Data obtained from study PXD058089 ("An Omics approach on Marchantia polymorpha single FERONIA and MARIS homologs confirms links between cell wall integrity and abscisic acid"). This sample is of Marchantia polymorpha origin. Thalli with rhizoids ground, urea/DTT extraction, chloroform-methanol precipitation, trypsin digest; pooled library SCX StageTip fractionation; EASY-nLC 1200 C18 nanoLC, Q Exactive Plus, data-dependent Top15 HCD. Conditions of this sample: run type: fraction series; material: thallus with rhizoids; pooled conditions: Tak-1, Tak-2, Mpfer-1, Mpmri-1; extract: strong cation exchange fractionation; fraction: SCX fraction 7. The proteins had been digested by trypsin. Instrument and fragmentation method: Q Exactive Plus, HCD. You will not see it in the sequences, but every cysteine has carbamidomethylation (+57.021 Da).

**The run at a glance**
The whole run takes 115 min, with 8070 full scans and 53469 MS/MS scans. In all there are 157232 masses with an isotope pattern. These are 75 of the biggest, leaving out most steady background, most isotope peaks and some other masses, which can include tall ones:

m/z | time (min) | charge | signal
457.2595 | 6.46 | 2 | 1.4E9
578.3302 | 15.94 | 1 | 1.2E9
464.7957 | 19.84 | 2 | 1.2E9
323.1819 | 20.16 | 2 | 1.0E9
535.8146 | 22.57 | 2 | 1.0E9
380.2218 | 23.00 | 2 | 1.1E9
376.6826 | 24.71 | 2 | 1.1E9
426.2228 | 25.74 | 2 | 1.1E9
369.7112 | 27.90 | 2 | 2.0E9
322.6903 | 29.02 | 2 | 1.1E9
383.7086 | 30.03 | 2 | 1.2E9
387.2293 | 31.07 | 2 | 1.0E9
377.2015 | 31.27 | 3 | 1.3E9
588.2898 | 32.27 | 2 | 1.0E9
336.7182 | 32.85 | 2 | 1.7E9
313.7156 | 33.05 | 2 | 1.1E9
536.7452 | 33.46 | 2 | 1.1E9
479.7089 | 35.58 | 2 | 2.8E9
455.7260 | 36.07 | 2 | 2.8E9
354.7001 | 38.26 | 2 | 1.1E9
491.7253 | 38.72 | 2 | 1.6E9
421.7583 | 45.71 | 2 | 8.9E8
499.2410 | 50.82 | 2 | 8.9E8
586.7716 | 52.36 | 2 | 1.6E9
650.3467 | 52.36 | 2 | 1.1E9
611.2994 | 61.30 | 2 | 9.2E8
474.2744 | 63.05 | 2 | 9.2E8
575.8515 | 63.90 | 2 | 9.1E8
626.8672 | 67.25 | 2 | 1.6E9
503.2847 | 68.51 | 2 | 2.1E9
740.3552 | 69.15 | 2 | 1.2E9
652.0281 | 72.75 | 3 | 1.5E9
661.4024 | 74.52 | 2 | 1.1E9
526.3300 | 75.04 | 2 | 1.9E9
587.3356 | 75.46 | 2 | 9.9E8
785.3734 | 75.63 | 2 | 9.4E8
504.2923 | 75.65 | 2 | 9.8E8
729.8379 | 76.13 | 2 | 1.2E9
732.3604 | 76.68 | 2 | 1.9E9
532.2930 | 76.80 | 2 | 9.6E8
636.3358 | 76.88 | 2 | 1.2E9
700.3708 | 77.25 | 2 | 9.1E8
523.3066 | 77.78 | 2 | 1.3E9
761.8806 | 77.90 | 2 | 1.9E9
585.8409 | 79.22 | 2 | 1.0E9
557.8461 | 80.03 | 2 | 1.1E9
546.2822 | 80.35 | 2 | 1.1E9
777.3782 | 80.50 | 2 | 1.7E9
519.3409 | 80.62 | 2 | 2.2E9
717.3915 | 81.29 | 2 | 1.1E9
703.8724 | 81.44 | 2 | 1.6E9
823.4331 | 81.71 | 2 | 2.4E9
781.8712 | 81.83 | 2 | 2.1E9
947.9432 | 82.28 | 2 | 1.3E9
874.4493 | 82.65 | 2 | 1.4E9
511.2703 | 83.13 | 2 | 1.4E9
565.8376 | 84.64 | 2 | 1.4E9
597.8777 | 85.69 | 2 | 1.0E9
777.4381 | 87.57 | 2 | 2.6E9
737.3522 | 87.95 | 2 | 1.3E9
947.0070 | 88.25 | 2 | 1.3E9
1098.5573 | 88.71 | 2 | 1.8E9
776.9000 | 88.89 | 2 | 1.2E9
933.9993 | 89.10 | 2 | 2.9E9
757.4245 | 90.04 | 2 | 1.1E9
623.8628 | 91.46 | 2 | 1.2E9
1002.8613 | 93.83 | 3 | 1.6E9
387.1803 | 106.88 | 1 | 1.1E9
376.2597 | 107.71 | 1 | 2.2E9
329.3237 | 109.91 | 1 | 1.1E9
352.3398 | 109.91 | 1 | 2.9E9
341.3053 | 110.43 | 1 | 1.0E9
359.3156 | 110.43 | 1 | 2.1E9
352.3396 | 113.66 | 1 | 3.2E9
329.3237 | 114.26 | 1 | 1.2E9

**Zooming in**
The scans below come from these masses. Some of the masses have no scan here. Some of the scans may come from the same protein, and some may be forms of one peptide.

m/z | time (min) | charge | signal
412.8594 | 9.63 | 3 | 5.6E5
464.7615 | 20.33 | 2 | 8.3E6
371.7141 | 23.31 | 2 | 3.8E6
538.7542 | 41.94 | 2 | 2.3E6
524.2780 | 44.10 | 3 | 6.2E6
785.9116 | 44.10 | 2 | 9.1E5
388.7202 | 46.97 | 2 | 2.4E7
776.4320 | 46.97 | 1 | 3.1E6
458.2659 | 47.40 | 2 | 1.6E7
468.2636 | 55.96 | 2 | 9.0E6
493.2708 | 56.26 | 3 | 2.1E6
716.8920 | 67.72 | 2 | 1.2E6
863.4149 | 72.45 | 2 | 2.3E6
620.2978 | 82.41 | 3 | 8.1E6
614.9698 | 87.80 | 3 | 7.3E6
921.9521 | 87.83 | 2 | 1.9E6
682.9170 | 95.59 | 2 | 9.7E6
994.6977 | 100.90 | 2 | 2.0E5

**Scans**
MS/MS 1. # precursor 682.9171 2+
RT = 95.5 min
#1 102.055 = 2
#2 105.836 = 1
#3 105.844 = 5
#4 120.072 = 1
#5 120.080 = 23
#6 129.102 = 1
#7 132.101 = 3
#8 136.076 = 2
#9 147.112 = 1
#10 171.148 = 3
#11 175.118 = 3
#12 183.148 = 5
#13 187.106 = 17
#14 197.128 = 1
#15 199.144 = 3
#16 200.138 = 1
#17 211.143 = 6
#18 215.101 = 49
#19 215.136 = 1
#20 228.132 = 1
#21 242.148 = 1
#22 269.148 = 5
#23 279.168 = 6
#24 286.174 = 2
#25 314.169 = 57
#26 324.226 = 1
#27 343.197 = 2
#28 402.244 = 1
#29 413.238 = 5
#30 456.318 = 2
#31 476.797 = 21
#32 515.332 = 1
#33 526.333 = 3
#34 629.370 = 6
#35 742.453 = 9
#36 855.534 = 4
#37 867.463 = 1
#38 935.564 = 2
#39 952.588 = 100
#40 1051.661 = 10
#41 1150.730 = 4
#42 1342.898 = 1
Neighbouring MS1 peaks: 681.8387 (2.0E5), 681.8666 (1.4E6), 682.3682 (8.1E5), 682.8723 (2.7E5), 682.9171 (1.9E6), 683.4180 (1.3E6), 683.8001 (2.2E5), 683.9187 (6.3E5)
Peaks accounted for: 175.118 = y1 | 402.244 = y3 | 515.332 = y4 | 629.370 = y5 | 742.453 = y6 | 855.534 = y7 | 952.588 = y8 | 476.797 = y8^2+ | 1051.661 = y9 | 526.333 = y9^2+ | 1150.730 = y10 | 215.101 = b2 | 314.169 = b3 | 413.238 = b4 | 935.564 = y8-NH3 | 187.106 = a2 | 286.174 = a3 | 171.148 = internal-VV-CO | 183.148 = internal-PL-CO | 197.128 = internal-VP | 199.144 = internal-VV | 200.138 = internal-LN-CO | 211.143 = internal-PL | 228.132 = internal-LN | 324.226 = internal-PLL
ID: DVVVPLLNLNLR
Conf.: almost certain
Protein: Lipid-binding serum glycoprotein C-terminal domain-containing protein (AXG93_2035s1560, A0A176VR42)

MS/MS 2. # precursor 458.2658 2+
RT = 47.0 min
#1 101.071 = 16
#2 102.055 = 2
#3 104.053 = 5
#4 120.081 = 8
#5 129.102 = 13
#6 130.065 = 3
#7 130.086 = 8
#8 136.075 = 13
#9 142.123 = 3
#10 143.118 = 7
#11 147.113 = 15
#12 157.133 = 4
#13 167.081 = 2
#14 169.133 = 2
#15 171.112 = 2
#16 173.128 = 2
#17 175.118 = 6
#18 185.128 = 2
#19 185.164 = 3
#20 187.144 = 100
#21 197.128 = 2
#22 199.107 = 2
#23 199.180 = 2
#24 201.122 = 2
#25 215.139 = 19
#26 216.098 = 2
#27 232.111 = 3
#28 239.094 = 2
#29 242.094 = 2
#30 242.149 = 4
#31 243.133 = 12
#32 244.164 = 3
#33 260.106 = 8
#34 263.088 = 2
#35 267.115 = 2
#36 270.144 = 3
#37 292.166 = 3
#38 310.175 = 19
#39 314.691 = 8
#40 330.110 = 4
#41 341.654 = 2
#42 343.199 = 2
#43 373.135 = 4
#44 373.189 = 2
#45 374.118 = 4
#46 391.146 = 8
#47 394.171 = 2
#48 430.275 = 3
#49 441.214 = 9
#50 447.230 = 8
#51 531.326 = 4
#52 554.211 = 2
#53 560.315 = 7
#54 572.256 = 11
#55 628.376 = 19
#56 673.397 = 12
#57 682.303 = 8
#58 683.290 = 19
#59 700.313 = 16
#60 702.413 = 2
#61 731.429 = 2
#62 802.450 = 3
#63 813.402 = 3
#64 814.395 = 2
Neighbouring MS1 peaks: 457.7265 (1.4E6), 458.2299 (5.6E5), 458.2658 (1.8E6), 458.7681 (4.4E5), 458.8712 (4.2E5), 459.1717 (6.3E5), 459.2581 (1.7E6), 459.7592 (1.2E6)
Peaks accounted for: 175.118 = y1 | 447.230 = y4 | 560.315 = y5 | 673.397 = y6 | 243.133 = b2 | 215.139 = a2 | 101.071 = immonium Q | 102.055 = immonium E
ID: LELISQGR
Conf.: more likely than not
Other candidates: LEIERQK - less likely
More than one peptide fits the precursor and some of the fragments.
Protein: DNA-directed RNA polymerase subunit (Mp_6g07700, A0AAF6BPM0), if the peptide is right
Probably co-isolated: TLQMMYK [z=2] - 147.113 = y1 | 310.175 = y2 | 343.199 = b3 | 441.214 = y3 | 572.256 = y4 | 700.313 = y5 | 813.402 = y6

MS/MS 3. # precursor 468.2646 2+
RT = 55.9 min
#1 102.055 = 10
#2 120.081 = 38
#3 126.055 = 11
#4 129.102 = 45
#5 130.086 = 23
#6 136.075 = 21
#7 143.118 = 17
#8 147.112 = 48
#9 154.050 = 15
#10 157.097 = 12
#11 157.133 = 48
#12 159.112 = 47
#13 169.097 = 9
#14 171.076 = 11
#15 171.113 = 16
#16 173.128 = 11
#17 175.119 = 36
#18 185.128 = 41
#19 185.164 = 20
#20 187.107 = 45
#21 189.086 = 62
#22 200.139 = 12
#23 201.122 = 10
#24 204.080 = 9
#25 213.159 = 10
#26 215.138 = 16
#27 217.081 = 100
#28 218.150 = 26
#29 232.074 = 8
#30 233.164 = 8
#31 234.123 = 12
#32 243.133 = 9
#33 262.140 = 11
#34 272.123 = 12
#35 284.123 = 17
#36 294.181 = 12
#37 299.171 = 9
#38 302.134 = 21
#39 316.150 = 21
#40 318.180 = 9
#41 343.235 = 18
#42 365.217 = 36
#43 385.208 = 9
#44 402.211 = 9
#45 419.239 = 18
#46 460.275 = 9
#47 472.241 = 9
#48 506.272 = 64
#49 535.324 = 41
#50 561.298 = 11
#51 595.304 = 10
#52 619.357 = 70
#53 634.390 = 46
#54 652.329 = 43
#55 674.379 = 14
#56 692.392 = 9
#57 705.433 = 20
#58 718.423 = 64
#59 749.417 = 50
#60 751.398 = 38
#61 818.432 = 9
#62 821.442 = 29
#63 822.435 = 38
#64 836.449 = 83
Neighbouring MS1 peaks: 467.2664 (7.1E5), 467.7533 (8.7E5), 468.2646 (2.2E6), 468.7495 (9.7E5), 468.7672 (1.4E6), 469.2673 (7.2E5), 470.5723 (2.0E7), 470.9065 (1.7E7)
Peaks accounted for: 147.112 = y1 | 262.140 = y2 | 595.304 = y5 | 652.329 = y6 | 751.398 = y7 | 822.435 = y8 | 185.128 = b2 | 561.298 = b6 | 674.379 = b7 | 129.102 = y1-H2O | 130.086 = y1-NH3 | 157.133 = a2 | 136.075 = immonium Y
ID: LAVGGYLDK
Conf.: highly likely
Protein: DRBM domain-containing protein (Mp_4g16470, A0AAF6BAI8)
Probably co-isolated: VSDVGLFAK [z=2] - 187.107 = b2 | 218.150 = y2 | 302.134 = b3 | 365.217 = y3 | 535.324 = y5 | 634.390 = y6 | 749.417 = y7 | 836.449 = y8

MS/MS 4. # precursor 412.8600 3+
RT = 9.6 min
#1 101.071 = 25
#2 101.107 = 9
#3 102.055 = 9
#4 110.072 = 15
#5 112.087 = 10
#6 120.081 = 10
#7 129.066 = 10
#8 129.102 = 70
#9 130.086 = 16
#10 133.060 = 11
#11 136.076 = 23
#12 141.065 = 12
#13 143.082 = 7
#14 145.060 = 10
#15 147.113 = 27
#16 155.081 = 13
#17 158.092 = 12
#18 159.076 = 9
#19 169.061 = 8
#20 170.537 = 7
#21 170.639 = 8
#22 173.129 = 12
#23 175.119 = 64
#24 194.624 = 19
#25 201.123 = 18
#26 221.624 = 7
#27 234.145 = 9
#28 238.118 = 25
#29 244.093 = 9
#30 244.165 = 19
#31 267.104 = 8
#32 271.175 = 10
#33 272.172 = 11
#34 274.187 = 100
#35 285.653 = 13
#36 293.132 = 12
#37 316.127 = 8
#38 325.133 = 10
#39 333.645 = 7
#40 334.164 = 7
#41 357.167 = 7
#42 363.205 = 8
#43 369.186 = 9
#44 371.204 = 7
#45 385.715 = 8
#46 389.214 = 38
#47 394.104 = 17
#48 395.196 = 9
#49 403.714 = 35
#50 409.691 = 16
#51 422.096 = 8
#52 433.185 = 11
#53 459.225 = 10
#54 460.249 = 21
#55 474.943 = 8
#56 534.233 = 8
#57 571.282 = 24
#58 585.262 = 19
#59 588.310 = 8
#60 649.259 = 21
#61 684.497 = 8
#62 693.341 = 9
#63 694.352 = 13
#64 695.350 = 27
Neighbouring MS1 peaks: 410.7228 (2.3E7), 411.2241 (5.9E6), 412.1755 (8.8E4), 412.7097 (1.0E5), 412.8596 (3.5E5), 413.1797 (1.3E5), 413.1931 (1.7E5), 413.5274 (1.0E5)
Peaks accounted for: 175.119 = y1 | 274.187 = y2 | 389.214 = y3 | 460.249 = y4 | 588.310 = y5 | 433.185 = b3 | 534.233 = b4 | 649.259 = b5 | 325.133 = b5^2+ | 158.092 = y1-NH3 | 371.204 = y3-H2O | 221.624 = y4-H2O^2+ | 571.282 = y5-NH3 | 285.653 = y5-H2O^2+ | 369.186 = b3-CH4SO | 585.262 = b5-CH4SO | 316.127 = b5-H2O^2+ | 101.071 = immonium Q | 102.055 = immonium E | 112.087 = immonium R-NH3
ID: M(+15.99)RETDQADVR
Conf.: almost certain
Protein: DNA-directed RNA polymerase subunit (Mp_6g07700, A0AAF6BPM0)

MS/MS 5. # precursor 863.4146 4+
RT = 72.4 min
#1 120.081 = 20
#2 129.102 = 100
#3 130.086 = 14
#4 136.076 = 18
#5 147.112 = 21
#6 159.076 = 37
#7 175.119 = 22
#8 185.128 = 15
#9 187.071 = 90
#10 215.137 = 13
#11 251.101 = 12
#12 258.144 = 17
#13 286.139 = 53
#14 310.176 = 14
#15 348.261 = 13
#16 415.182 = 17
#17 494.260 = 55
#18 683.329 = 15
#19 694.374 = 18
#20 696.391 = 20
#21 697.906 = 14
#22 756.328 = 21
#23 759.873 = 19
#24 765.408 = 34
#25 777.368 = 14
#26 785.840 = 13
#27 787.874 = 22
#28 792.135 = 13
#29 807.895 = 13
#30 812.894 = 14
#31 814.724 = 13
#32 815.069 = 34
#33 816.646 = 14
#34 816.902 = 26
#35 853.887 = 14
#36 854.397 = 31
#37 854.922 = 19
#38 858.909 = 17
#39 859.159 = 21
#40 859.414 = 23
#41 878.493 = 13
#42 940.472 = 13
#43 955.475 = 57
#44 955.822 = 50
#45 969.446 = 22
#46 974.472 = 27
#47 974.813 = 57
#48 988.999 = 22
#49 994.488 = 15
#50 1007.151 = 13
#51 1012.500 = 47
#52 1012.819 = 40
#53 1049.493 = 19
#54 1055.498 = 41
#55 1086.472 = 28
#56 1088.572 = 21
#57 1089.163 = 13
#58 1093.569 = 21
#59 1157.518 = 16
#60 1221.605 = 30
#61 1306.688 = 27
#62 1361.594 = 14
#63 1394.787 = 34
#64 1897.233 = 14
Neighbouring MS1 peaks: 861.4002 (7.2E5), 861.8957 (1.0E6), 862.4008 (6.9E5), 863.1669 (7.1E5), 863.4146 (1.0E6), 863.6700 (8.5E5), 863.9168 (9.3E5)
Peaks accounted for: 147.112 = y1 | 310.176 = y2 | 494.260 = y4 | 694.374 = y6 | 765.408 = y7 | 878.493 = y8 | 1093.569 = y10 | 696.391 = y13^2+ | 940.472 = y17^2+ | 1221.605 = y23^2+ | 955.475 = y27^3+ | 974.472 = y28^3+ | 1012.819 = y29^3+ | 187.071 = b2 | 286.139 = b3 | 415.182 = b4 | 129.102 = y1-H2O | 130.086 = y1-NH3 | 777.368 = b16-H2O^2+ | 159.076 = a2 | 258.144 = a3 | 858.909 = precursor-H2O^4+ | 859.159 = precursor-NH3^4+ | 185.128 = internal-LA | 215.137 = internal-LT | 251.101 = internal-SY | 136.076 = immonium Y | 859.414 = precursor-NH3^4+ 13C | 974.813 = y28^3+ 13C
ID: DAVEN(+0.98)GPSTHPGATHVEDEDGKLTNLASLPSYK
Conf.: more likely than not
Other candidates: DAVENGPSTHPGATHVEDEDGKLTNLASLPSYK as its M+1 isotope - less likely
Deamidation and a 13C precursor both add about 1 Da.
Protein: DNA-directed RNA polymerase subunit (Mp_6g07700, A0AAF6BPM0)

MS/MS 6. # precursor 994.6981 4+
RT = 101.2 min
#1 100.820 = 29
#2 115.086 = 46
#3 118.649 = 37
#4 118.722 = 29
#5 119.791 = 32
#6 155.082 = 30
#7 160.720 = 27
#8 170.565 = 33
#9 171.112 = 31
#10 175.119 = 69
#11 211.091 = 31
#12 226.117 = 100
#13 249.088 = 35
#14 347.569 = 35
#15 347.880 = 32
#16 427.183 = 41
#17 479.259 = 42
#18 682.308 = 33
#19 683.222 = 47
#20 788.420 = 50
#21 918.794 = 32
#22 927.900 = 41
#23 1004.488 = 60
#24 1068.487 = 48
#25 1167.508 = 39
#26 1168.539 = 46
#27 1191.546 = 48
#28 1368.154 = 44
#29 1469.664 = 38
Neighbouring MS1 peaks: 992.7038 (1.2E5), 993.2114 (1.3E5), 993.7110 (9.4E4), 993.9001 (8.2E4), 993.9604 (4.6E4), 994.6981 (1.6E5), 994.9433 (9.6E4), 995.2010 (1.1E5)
Peaks accounted for: no ion series assigned
ID: not identified

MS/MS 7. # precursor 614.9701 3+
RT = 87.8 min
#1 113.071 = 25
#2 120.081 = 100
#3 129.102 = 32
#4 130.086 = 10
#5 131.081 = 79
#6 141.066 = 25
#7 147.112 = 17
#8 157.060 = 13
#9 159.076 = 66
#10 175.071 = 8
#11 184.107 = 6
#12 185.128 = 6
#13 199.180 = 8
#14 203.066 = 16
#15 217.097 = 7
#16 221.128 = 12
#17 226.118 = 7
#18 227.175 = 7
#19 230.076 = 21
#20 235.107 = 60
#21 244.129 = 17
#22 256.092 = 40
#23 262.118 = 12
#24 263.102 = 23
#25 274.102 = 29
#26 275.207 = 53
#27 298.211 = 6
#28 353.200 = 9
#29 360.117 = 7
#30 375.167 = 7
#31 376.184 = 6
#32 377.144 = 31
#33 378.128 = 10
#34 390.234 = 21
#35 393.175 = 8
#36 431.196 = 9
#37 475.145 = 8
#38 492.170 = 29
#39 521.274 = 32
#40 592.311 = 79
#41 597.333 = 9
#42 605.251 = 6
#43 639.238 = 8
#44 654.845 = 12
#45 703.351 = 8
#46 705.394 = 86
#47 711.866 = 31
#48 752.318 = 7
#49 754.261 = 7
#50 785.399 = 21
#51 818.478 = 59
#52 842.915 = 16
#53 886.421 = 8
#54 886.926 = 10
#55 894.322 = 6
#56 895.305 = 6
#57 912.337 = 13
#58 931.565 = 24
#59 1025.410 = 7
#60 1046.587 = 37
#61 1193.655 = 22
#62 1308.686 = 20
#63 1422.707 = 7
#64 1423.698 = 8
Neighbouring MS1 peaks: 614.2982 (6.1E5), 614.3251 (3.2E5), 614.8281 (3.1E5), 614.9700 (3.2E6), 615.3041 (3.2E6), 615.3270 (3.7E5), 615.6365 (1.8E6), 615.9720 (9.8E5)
Peaks accounted for: 147.112 = y1 | 275.207 = y2 | 390.234 = y3 | 521.274 = y4 | 592.311 = y5 | 705.394 = y6 | 353.200 = y6^2+ | 818.478 = y7 | 931.565 = y8 | 1046.587 = y9 | 1193.655 = y10 | 597.333 = y10^2+ | 1308.686 = y11 | 654.845 = y11^2+ | 711.866 = y12^2+ | 785.399 = y13^2+ | 842.915 = y14^2+ | 886.421 = y15^2+ | 159.076 = b2 | 274.102 = b3 | 912.337 = b8 | 1025.410 = b9 | 129.102 = y1-H2O | 130.086 = y1-NH3 | 703.351 = y12-NH3^2+ | 141.066 = b2-H2O | 256.092 = b3-H2O | 894.322 = b8-H2O | 895.305 = b8-NH3 | 131.081 = a2 | 175.071 = internal-SD-CO | 185.128 = internal-LA | 199.180 = internal-II-CO | 203.066 = internal-SD | 227.175 = internal-II | 230.076 = internal-ND | 235.107 = internal-DF-CO | 244.129 = internal-DK | 262.118 = internal-FN | 263.102 = internal-DF | 298.211 = internal-ILA | 375.167 = internal-MDK | 376.184 = internal-FDI | 377.144 = internal-DFN | 378.128 = internal-DFD | 431.196 = internal-LAMD | 492.170 = internal-DFND | 120.081 = immonium F | 886.926 = y15^2+ 13C
ID: ASDFNDFDIILAMDKK
Conf.: almost certain
Protein: acid phosphatase (AXG93_4295s1140, A0A176WAK0)

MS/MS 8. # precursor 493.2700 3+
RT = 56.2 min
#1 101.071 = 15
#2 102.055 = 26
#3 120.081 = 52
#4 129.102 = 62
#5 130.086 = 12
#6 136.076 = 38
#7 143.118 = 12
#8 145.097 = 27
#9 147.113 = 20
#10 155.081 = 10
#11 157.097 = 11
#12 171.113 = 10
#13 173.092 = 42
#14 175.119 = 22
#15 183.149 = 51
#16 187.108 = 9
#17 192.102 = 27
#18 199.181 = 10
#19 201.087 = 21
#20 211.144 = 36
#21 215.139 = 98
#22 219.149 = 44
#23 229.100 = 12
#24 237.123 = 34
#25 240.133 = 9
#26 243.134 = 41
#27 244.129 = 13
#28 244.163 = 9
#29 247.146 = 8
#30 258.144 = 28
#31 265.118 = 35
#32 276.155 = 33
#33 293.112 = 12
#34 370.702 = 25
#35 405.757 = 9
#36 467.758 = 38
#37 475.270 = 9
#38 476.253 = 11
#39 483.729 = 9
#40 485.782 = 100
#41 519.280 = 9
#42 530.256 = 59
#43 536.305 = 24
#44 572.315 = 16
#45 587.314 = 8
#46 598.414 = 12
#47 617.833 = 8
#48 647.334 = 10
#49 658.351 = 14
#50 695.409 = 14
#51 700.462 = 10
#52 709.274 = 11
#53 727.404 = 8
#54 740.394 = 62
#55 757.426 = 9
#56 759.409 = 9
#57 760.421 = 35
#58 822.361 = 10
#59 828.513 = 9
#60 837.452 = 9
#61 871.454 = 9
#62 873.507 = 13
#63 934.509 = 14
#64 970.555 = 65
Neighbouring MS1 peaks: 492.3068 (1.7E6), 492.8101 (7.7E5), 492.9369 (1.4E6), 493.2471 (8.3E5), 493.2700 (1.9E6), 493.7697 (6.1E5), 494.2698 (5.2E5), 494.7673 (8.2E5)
Peaks accounted for: 147.113 = y1 | 276.155 = y2 | 519.280 = y4 | 647.334 = y5 | 760.421 = y6 | 873.507 = y7 | 970.555 = y8 | 485.782 = y8^2+ | 536.305 = y9^2+ | 617.833 = y10^2+ | 243.134 = b2 | 129.102 = y1-H2O | 130.086 = y1-NH3 | 258.144 = y2-H2O | 215.139 = a2 | 695.409 = internal-PLLQKD | 101.071 = immonium Q | 102.055 = immonium E | 136.076 = immonium Y
ID: LEYTPLLQKDEK as its M+1 isotope
Conf.: almost certain
Protein: Glabrous enhancer-binding protein-like DBD domain-containing protein (AXG93_509s1490, A0A176WC51)

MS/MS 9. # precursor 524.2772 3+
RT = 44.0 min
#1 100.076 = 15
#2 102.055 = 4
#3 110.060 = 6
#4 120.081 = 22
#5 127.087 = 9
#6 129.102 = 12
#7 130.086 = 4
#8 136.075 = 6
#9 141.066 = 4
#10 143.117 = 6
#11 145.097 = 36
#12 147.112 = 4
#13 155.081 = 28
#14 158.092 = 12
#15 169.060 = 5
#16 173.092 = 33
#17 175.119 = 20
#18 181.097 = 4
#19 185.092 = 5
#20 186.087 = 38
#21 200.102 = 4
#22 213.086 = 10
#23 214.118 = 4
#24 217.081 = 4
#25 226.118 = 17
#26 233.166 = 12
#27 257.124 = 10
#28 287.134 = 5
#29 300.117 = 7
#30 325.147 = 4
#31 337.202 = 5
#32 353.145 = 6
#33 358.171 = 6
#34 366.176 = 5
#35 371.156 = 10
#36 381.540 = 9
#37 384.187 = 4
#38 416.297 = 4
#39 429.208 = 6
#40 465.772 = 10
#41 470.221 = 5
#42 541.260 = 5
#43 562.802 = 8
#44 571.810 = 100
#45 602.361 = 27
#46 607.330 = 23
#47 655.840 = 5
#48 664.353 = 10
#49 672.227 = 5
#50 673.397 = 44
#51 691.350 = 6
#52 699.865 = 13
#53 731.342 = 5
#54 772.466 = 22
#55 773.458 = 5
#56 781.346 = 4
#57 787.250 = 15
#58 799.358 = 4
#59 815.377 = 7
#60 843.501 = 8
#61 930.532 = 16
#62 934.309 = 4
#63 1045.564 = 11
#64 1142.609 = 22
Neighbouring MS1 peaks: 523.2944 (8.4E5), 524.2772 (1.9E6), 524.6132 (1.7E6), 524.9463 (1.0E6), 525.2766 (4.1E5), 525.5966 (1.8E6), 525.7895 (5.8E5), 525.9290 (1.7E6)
Peaks accounted for: 175.119 = y1 | 416.297 = y3 | 602.361 = y5 | 673.397 = y6 | 337.202 = y6^2+ | 772.466 = y7 | 843.501 = y8 | 930.532 = y9 | 465.772 = y9^2+ | 1045.564 = y10 | 1142.609 = y11 | 571.810 = y11^2+ | 607.330 = y12^2+ | 664.353 = y13^2+ | 699.865 = y14^2+ | 173.092 = b2 | 358.171 = b4 | 429.208 = b5 | 799.358 = b9 | 158.092 = y1-NH3 | 562.802 = y11-H2O^2+ | 655.840 = y13-NH3^2+ | 691.350 = y14-NH3^2+ | 155.081 = b2-H2O | 226.118 = b3-H2O | 781.346 = b9-H2O | 145.097 = a2 | 185.092 = internal-PD-CO | 186.087 = internal-AN | 213.086 = internal-PD | 257.124 = internal-ANA | 287.134 = internal-TAN | 300.117 = internal-PDS | 371.156 = internal-APDS | 470.221 = internal-PDSAV | 541.260 = internal-PDSAVA | 102.055 = immonium E
ID: ATANAPDSAVAGELKR
Conf.: almost certain
Protein: Glabrous enhancer-binding protein-like DBD domain-containing protein (AXG93_509s1490, A0A176WC51)

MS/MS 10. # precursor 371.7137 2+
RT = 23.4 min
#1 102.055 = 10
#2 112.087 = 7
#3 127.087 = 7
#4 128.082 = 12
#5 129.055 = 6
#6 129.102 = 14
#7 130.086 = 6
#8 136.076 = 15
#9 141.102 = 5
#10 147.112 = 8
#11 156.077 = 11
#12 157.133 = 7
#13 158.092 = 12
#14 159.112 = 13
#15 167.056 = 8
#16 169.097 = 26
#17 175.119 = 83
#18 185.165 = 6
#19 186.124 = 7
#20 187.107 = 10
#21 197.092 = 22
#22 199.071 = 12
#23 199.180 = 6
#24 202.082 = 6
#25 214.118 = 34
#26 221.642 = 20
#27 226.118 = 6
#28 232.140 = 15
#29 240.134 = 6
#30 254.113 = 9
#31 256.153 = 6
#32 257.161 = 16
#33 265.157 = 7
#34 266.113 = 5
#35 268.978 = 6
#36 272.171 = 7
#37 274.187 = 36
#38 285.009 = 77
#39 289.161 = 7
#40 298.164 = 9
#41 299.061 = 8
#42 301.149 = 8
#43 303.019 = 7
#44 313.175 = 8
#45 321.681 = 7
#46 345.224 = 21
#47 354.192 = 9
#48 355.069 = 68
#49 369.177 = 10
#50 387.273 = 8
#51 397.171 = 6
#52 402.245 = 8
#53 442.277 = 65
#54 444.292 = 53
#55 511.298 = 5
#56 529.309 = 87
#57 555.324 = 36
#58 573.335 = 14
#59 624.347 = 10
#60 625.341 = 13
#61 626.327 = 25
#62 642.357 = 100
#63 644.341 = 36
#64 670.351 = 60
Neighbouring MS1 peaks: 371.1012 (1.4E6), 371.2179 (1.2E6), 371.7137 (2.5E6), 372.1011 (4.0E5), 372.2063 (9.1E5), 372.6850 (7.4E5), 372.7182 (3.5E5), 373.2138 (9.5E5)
Peaks accounted for: 175.119 = y1 | 232.140 = y2 | 345.224 = y3 | 442.277 = y4 | 221.642 = y4^2+ | 529.309 = y5 | 265.157 = y5^2+ | 214.118 = b2 | 301.149 = b3 | 158.092 = y1-NH3 | 256.153 = y5-H2O^2+ | 625.341 = y6-H2O | 626.327 = y6-NH3 | 313.175 = y6-H2O^2+ | 197.092 = b2-NH3 | 186.124 = a2 | 112.087 = immonium R-NH3
ID: VNSPIGR
Conf.: almost certain
Protein: Lipid-binding serum glycoprotein C-terminal domain-containing protein (AXG93_2035s1560, A0A176VR42)

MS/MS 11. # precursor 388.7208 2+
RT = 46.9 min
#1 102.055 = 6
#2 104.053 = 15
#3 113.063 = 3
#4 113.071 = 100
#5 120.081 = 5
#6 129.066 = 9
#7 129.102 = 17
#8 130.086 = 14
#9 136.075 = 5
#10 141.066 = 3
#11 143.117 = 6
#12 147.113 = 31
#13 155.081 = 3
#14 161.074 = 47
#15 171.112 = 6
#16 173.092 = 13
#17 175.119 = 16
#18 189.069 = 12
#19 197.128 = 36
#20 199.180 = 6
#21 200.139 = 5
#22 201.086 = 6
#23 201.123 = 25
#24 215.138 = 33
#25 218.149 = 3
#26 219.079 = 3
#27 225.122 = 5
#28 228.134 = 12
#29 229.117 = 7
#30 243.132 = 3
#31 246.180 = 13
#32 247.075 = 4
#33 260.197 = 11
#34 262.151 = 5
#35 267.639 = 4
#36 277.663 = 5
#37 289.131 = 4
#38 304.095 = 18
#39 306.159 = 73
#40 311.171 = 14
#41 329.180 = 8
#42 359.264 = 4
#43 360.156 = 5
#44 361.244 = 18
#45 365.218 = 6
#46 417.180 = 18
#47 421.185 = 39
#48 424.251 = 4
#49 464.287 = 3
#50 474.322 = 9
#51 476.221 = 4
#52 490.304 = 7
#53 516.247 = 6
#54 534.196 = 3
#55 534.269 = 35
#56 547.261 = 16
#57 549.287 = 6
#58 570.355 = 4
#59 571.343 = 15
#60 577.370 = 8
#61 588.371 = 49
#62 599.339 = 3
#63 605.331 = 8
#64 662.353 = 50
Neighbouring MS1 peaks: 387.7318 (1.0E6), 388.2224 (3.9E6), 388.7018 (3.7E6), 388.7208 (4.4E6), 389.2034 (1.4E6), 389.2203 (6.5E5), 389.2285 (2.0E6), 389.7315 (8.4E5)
Peaks accounted for: 147.113 = y1 | 260.197 = y2 | 361.244 = y3 | 474.322 = y4 | 588.371 = y5 | 189.069 = b2 | 129.102 = y1-H2O | 130.086 = y1-NH3 | 570.355 = y5-H2O | 571.343 = y5-NH3 | 161.074 = a2 | 311.171 = internal-NLT-H2O | 329.180 = internal-NLT | 104.053 = immonium M
ID: GMNLTLK
Conf.: almost certain
Protein: DNA-directed RNA polymerase subunit (Mp_6g07700, A0AAF6BPM0)

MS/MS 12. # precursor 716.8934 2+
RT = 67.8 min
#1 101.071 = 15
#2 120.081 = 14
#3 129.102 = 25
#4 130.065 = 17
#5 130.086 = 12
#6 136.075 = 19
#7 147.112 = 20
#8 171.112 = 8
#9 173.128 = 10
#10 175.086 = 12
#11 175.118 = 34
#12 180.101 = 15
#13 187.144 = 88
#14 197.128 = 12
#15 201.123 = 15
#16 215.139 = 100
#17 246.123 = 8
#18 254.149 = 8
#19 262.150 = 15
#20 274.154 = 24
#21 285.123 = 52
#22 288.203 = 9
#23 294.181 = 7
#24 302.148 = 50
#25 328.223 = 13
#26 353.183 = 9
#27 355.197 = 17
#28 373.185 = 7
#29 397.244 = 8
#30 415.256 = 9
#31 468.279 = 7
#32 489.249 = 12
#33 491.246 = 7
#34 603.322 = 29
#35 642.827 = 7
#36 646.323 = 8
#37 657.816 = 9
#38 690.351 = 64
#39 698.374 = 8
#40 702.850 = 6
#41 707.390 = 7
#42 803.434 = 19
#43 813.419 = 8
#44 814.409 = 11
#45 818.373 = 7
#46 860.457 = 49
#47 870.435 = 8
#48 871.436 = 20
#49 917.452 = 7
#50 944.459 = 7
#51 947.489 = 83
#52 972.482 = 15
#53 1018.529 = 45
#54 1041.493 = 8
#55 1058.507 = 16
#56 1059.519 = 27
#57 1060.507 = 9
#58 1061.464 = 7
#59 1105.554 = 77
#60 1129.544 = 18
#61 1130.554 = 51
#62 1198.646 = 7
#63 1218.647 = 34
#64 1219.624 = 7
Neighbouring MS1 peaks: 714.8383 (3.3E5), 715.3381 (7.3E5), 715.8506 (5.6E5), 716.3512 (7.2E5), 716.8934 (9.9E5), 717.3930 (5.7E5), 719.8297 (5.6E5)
Peaks accounted for: 175.118 = y1 | 262.150 = y2 | 603.322 = y6 | 690.351 = y7 | 803.434 = y8 | 860.457 = y9 | 947.489 = y10 | 1018.529 = y11 | 1105.554 = y12 | 1218.647 = y13 | 215.139 = b2 | 328.223 = b3 | 415.256 = b4 | 197.128 = b2-H2O | 397.244 = b4-H2O | 468.279 = b5-H2O | 187.144 = a2 | 171.112 = internal-GL | 173.128 = internal-LS-CO | 201.123 = internal-LS
ID: TLLSASGLSGANVSR
Conf.: almost certain
Protein: DNA-directed RNA polymerase subunit (Mp_6g07700, A0AAF6BPM0)

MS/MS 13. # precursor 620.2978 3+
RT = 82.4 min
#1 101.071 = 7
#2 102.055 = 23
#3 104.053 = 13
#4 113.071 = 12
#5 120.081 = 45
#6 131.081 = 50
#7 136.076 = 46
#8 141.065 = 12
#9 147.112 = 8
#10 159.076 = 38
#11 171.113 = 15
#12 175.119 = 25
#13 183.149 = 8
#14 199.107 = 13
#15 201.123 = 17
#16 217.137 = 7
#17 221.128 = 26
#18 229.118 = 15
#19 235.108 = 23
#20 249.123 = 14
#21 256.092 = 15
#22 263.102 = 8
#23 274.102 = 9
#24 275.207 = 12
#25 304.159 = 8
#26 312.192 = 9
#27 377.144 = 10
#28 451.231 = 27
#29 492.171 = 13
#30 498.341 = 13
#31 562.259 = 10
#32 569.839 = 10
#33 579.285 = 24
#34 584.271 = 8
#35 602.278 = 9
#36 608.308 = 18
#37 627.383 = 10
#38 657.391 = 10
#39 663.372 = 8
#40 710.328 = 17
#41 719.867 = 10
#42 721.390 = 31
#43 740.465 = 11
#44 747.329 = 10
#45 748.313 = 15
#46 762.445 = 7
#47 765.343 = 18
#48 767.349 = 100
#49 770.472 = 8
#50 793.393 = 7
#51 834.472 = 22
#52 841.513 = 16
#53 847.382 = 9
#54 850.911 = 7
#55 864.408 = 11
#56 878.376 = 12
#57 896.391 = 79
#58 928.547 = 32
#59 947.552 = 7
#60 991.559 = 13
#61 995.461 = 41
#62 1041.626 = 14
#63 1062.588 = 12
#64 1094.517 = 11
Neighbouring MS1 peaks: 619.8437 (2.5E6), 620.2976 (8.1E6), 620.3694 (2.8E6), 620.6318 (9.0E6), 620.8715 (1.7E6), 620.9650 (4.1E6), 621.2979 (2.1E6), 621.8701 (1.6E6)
Against scan 7, this peptide measures about 15.98 Da heavier. The peaks in common include that scan's b2, b3, y1 and y2. Shifted by that mass: scan 7's y5 to 608.308, y6 to 721.390, y7 to 834.472, y8 to 947.552, y9 to 1062.588.
Peaks accounted for: 147.112 = y1 | 275.207 = y2 | 608.308 = y5 | 721.390 = y6 | 834.472 = y7 | 947.552 = y8 | 1062.588 = y9 | 719.867 = y12^2+ | 793.393 = y13^2+ | 850.911 = y14^2+ | 159.076 = b2 | 274.102 = b3 | 657.391 = y6-CH4SO | 770.472 = y7-CH4SO | 141.065 = b2-H2O | 256.092 = b3-H2O | 131.081 = a2 | 377.144 = internal-DFN | 492.171 = internal-DFND | 104.053 = immonium M | 120.081 = immonium F
ID: ASDFNDFDIILAM(+15.99)DKK
Conf.: highly likely
Protein: acid phosphatase (AXG93_4295s1140, A0A176WAK0)
Probably co-isolated: SAENSLYVVEGMQFER [z=3] - 175.119 = y1 | 304.159 = y2 | 451.231 = y3 | 579.285 = y4 | 602.278 = b6 | 710.328 = y5 | 765.343 = b7 | 767.349 = y6 | 864.408 = b8 | 896.391 = y7 | 995.461 = y8

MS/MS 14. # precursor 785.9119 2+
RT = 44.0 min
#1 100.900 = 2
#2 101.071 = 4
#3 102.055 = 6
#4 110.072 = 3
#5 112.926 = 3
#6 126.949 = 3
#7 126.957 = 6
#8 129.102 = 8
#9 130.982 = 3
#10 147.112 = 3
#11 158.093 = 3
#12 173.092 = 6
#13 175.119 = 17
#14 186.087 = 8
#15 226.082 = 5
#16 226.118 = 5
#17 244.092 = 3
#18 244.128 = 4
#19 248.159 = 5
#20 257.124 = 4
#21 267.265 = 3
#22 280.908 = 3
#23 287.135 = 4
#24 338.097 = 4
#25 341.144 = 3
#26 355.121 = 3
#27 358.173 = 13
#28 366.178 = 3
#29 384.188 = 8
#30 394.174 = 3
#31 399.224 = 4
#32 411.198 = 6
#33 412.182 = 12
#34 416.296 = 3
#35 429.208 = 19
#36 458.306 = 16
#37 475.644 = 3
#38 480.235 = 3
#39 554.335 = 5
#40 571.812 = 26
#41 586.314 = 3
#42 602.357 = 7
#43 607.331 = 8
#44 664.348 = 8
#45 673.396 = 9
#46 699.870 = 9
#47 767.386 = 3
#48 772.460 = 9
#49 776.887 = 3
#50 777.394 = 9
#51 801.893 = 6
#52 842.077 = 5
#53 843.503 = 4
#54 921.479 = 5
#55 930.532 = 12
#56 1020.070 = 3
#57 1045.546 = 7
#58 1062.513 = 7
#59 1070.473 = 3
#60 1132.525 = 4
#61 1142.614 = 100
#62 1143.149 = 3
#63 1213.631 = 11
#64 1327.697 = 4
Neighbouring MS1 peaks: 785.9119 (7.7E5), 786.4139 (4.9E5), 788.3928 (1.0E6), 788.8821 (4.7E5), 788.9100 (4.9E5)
The same neutral mass as scan 9, at another charge and at about the same time. Shared peaks include that scan's y8, y9, y10, y11, y11^2+, y12^2+, y13^2+ and y14^2+.
Peaks accounted for: 175.119 = y1 | 416.296 = y3 | 602.357 = y5 | 673.396 = y6 | 772.460 = y7 | 843.503 = y8 | 930.532 = y9 | 1045.546 = y10 | 1142.614 = y11 | 571.812 = y11^2+ | 607.331 = y12^2+ | 1327.697 = y13 | 664.348 = y13^2+ | 699.870 = y14^2+ | 173.092 = b2 | 244.128 = b3 | 358.173 = b4 | 429.208 = b5 | 158.093 = y1-NH3 | 226.118 = b3-H2O | 341.144 = b4-NH3 | 411.198 = b5-H2O | 412.182 = b5-NH3 | 777.394 = precursor-NH3^2+ | 186.087 = internal-AN | 257.124 = internal-ANA | 287.135 = internal-TAN | 102.055 = immonium E
ID: ATANAPDSAVAGELKR
Conf.: almost certain
Protein: Glabrous enhancer-binding protein-like DBD domain-containing protein (AXG93_509s1490, A0A176WC51)

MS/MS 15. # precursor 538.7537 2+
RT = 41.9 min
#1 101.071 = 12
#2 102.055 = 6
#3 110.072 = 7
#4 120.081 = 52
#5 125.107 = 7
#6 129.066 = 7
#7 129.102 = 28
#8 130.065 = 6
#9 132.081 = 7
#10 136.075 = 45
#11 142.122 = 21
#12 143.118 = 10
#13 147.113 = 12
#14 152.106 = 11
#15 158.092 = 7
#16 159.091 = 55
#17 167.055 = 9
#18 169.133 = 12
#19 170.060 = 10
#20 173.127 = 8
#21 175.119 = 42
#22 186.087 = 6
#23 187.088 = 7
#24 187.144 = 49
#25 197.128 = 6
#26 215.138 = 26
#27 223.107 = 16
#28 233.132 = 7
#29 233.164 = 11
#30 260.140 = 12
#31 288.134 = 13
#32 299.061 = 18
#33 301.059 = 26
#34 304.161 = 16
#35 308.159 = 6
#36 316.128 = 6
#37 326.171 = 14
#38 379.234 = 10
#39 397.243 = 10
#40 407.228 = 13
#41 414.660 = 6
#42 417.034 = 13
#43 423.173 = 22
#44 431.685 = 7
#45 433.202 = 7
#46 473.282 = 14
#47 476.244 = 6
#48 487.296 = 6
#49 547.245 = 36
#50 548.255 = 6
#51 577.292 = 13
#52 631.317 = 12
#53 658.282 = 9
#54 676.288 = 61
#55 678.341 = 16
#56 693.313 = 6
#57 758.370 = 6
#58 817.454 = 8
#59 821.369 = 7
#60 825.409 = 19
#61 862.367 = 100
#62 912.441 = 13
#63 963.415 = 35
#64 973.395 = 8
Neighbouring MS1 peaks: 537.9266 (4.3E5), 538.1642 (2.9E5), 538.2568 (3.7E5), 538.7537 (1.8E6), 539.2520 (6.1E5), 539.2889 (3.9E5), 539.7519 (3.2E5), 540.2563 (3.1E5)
Peaks accounted for: 175.119 = y1 | 304.161 = y2 | 433.202 = y3 | 547.245 = y4 | 676.288 = y5 | 862.367 = y6 | 431.685 = y6^2+ | 963.415 = y7 | 215.138 = b2 | 158.092 = y1-NH3 | 658.282 = y5-H2O | 423.173 = y6-NH3^2+ | 197.128 = b2-H2O | 187.144 = a2 | 260.140 = internal-TW-CO | 288.134 = internal-TW | 316.128 = internal-WE | 102.055 = immonium E | 159.091 = immonium W
ID: LTWENEER
Conf.: almost certain
Protein: DNA-directed RNA polymerase subunit (Mp_6g07700, A0AAF6BPM0)

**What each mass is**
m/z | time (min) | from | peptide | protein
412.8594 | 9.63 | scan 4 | M(+15.99)RETDQADVR | DNA-directed RNA polymerase subunit (A0AAF6BPM0)
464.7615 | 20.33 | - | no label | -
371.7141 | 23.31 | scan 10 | VNSPIGR | Lipid-binding serum glycoprotein C-terminal domain-containing protein (A0A176VR42)
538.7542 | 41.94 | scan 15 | LTWENEER | DNA-directed RNA polymerase subunit (A0AAF6BPM0)
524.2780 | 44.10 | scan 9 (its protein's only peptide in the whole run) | ATANAPDSAVAGELKR | Glabrous enhancer-binding protein-like DBD domain-containing protein (A0A176WC51) (rests on one peptide)
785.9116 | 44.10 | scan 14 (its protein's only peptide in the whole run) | ATANAPDSAVAGELKR | Glabrous enhancer-binding protein-like DBD domain-containing protein (A0A176WC51) (rests on one peptide)
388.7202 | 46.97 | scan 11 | GMNLTLK | DNA-directed RNA polymerase subunit (A0AAF6BPM0)
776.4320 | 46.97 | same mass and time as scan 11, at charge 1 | GMNLTLK | DNA-directed RNA polymerase subunit (A0AAF6BPM0)
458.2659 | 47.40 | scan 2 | LELISQGR (uncertain) | DNA-directed RNA polymerase subunit (A0AAF6BPM0), if the peptide is right
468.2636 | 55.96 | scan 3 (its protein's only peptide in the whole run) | LAVGGYLDK | DRBM domain-containing protein (A0AAF6BAI8) (rests on one peptide)
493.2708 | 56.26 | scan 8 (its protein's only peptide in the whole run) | LEYTPLLQKDEK as its M+1 isotope | Glabrous enhancer-binding protein-like DBD domain-containing protein (A0A176WC51) (rests on one peptide)
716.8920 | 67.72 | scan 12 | TLLSASGLSGANVSR | DNA-directed RNA polymerase subunit (A0AAF6BPM0)
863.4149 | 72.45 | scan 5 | DAVEN(+0.98)GPSTHPGATHVEDEDGKLTNLASLPSYK (uncertain) | DNA-directed RNA polymerase subunit (A0AAF6BPM0)
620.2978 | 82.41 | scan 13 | ASDFNDFDIILAM(+15.99)DKK | acid phosphatase (A0A176WAK0)
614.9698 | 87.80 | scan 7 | ASDFNDFDIILAMDKK | acid phosphatase (A0A176WAK0)
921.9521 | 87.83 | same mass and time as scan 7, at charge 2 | ASDFNDFDIILAMDKK | acid phosphatase (A0A176WAK0)
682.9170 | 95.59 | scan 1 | DVVVPLLNLNLR | Lipid-binding serum glycoprotein C-terminal domain-containing protein (A0A176VR42)
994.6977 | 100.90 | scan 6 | no label | -

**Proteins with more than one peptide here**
- Scans 1 and 10: 2 peptides of Lipid-binding serum glycoprotein C-terminal domain-containing protein (AXG93_2035s1560, A0A176VR42). These scans cover residues 142-148 and 514-525 of its 581 residues.
- Scans 4, 5, 11, 12 and 15: 5 peptides of DNA-directed RNA polymerase subunit (Mp_6g07700, A0AAF6BPM0). These scans cover residues 292-301, 318-325, 507-539, 546-560 and 1295-1301 of its 1687 residues. Scan 2 may belong here too.
- Scans 8, 9 and 14: 2 peptides of Glabrous enhancer-binding protein-like DBD domain-containing protein (AXG93_509s1490, A0A176WC51). These scans cover residues 450-461 and 572-587 of its 623 residues.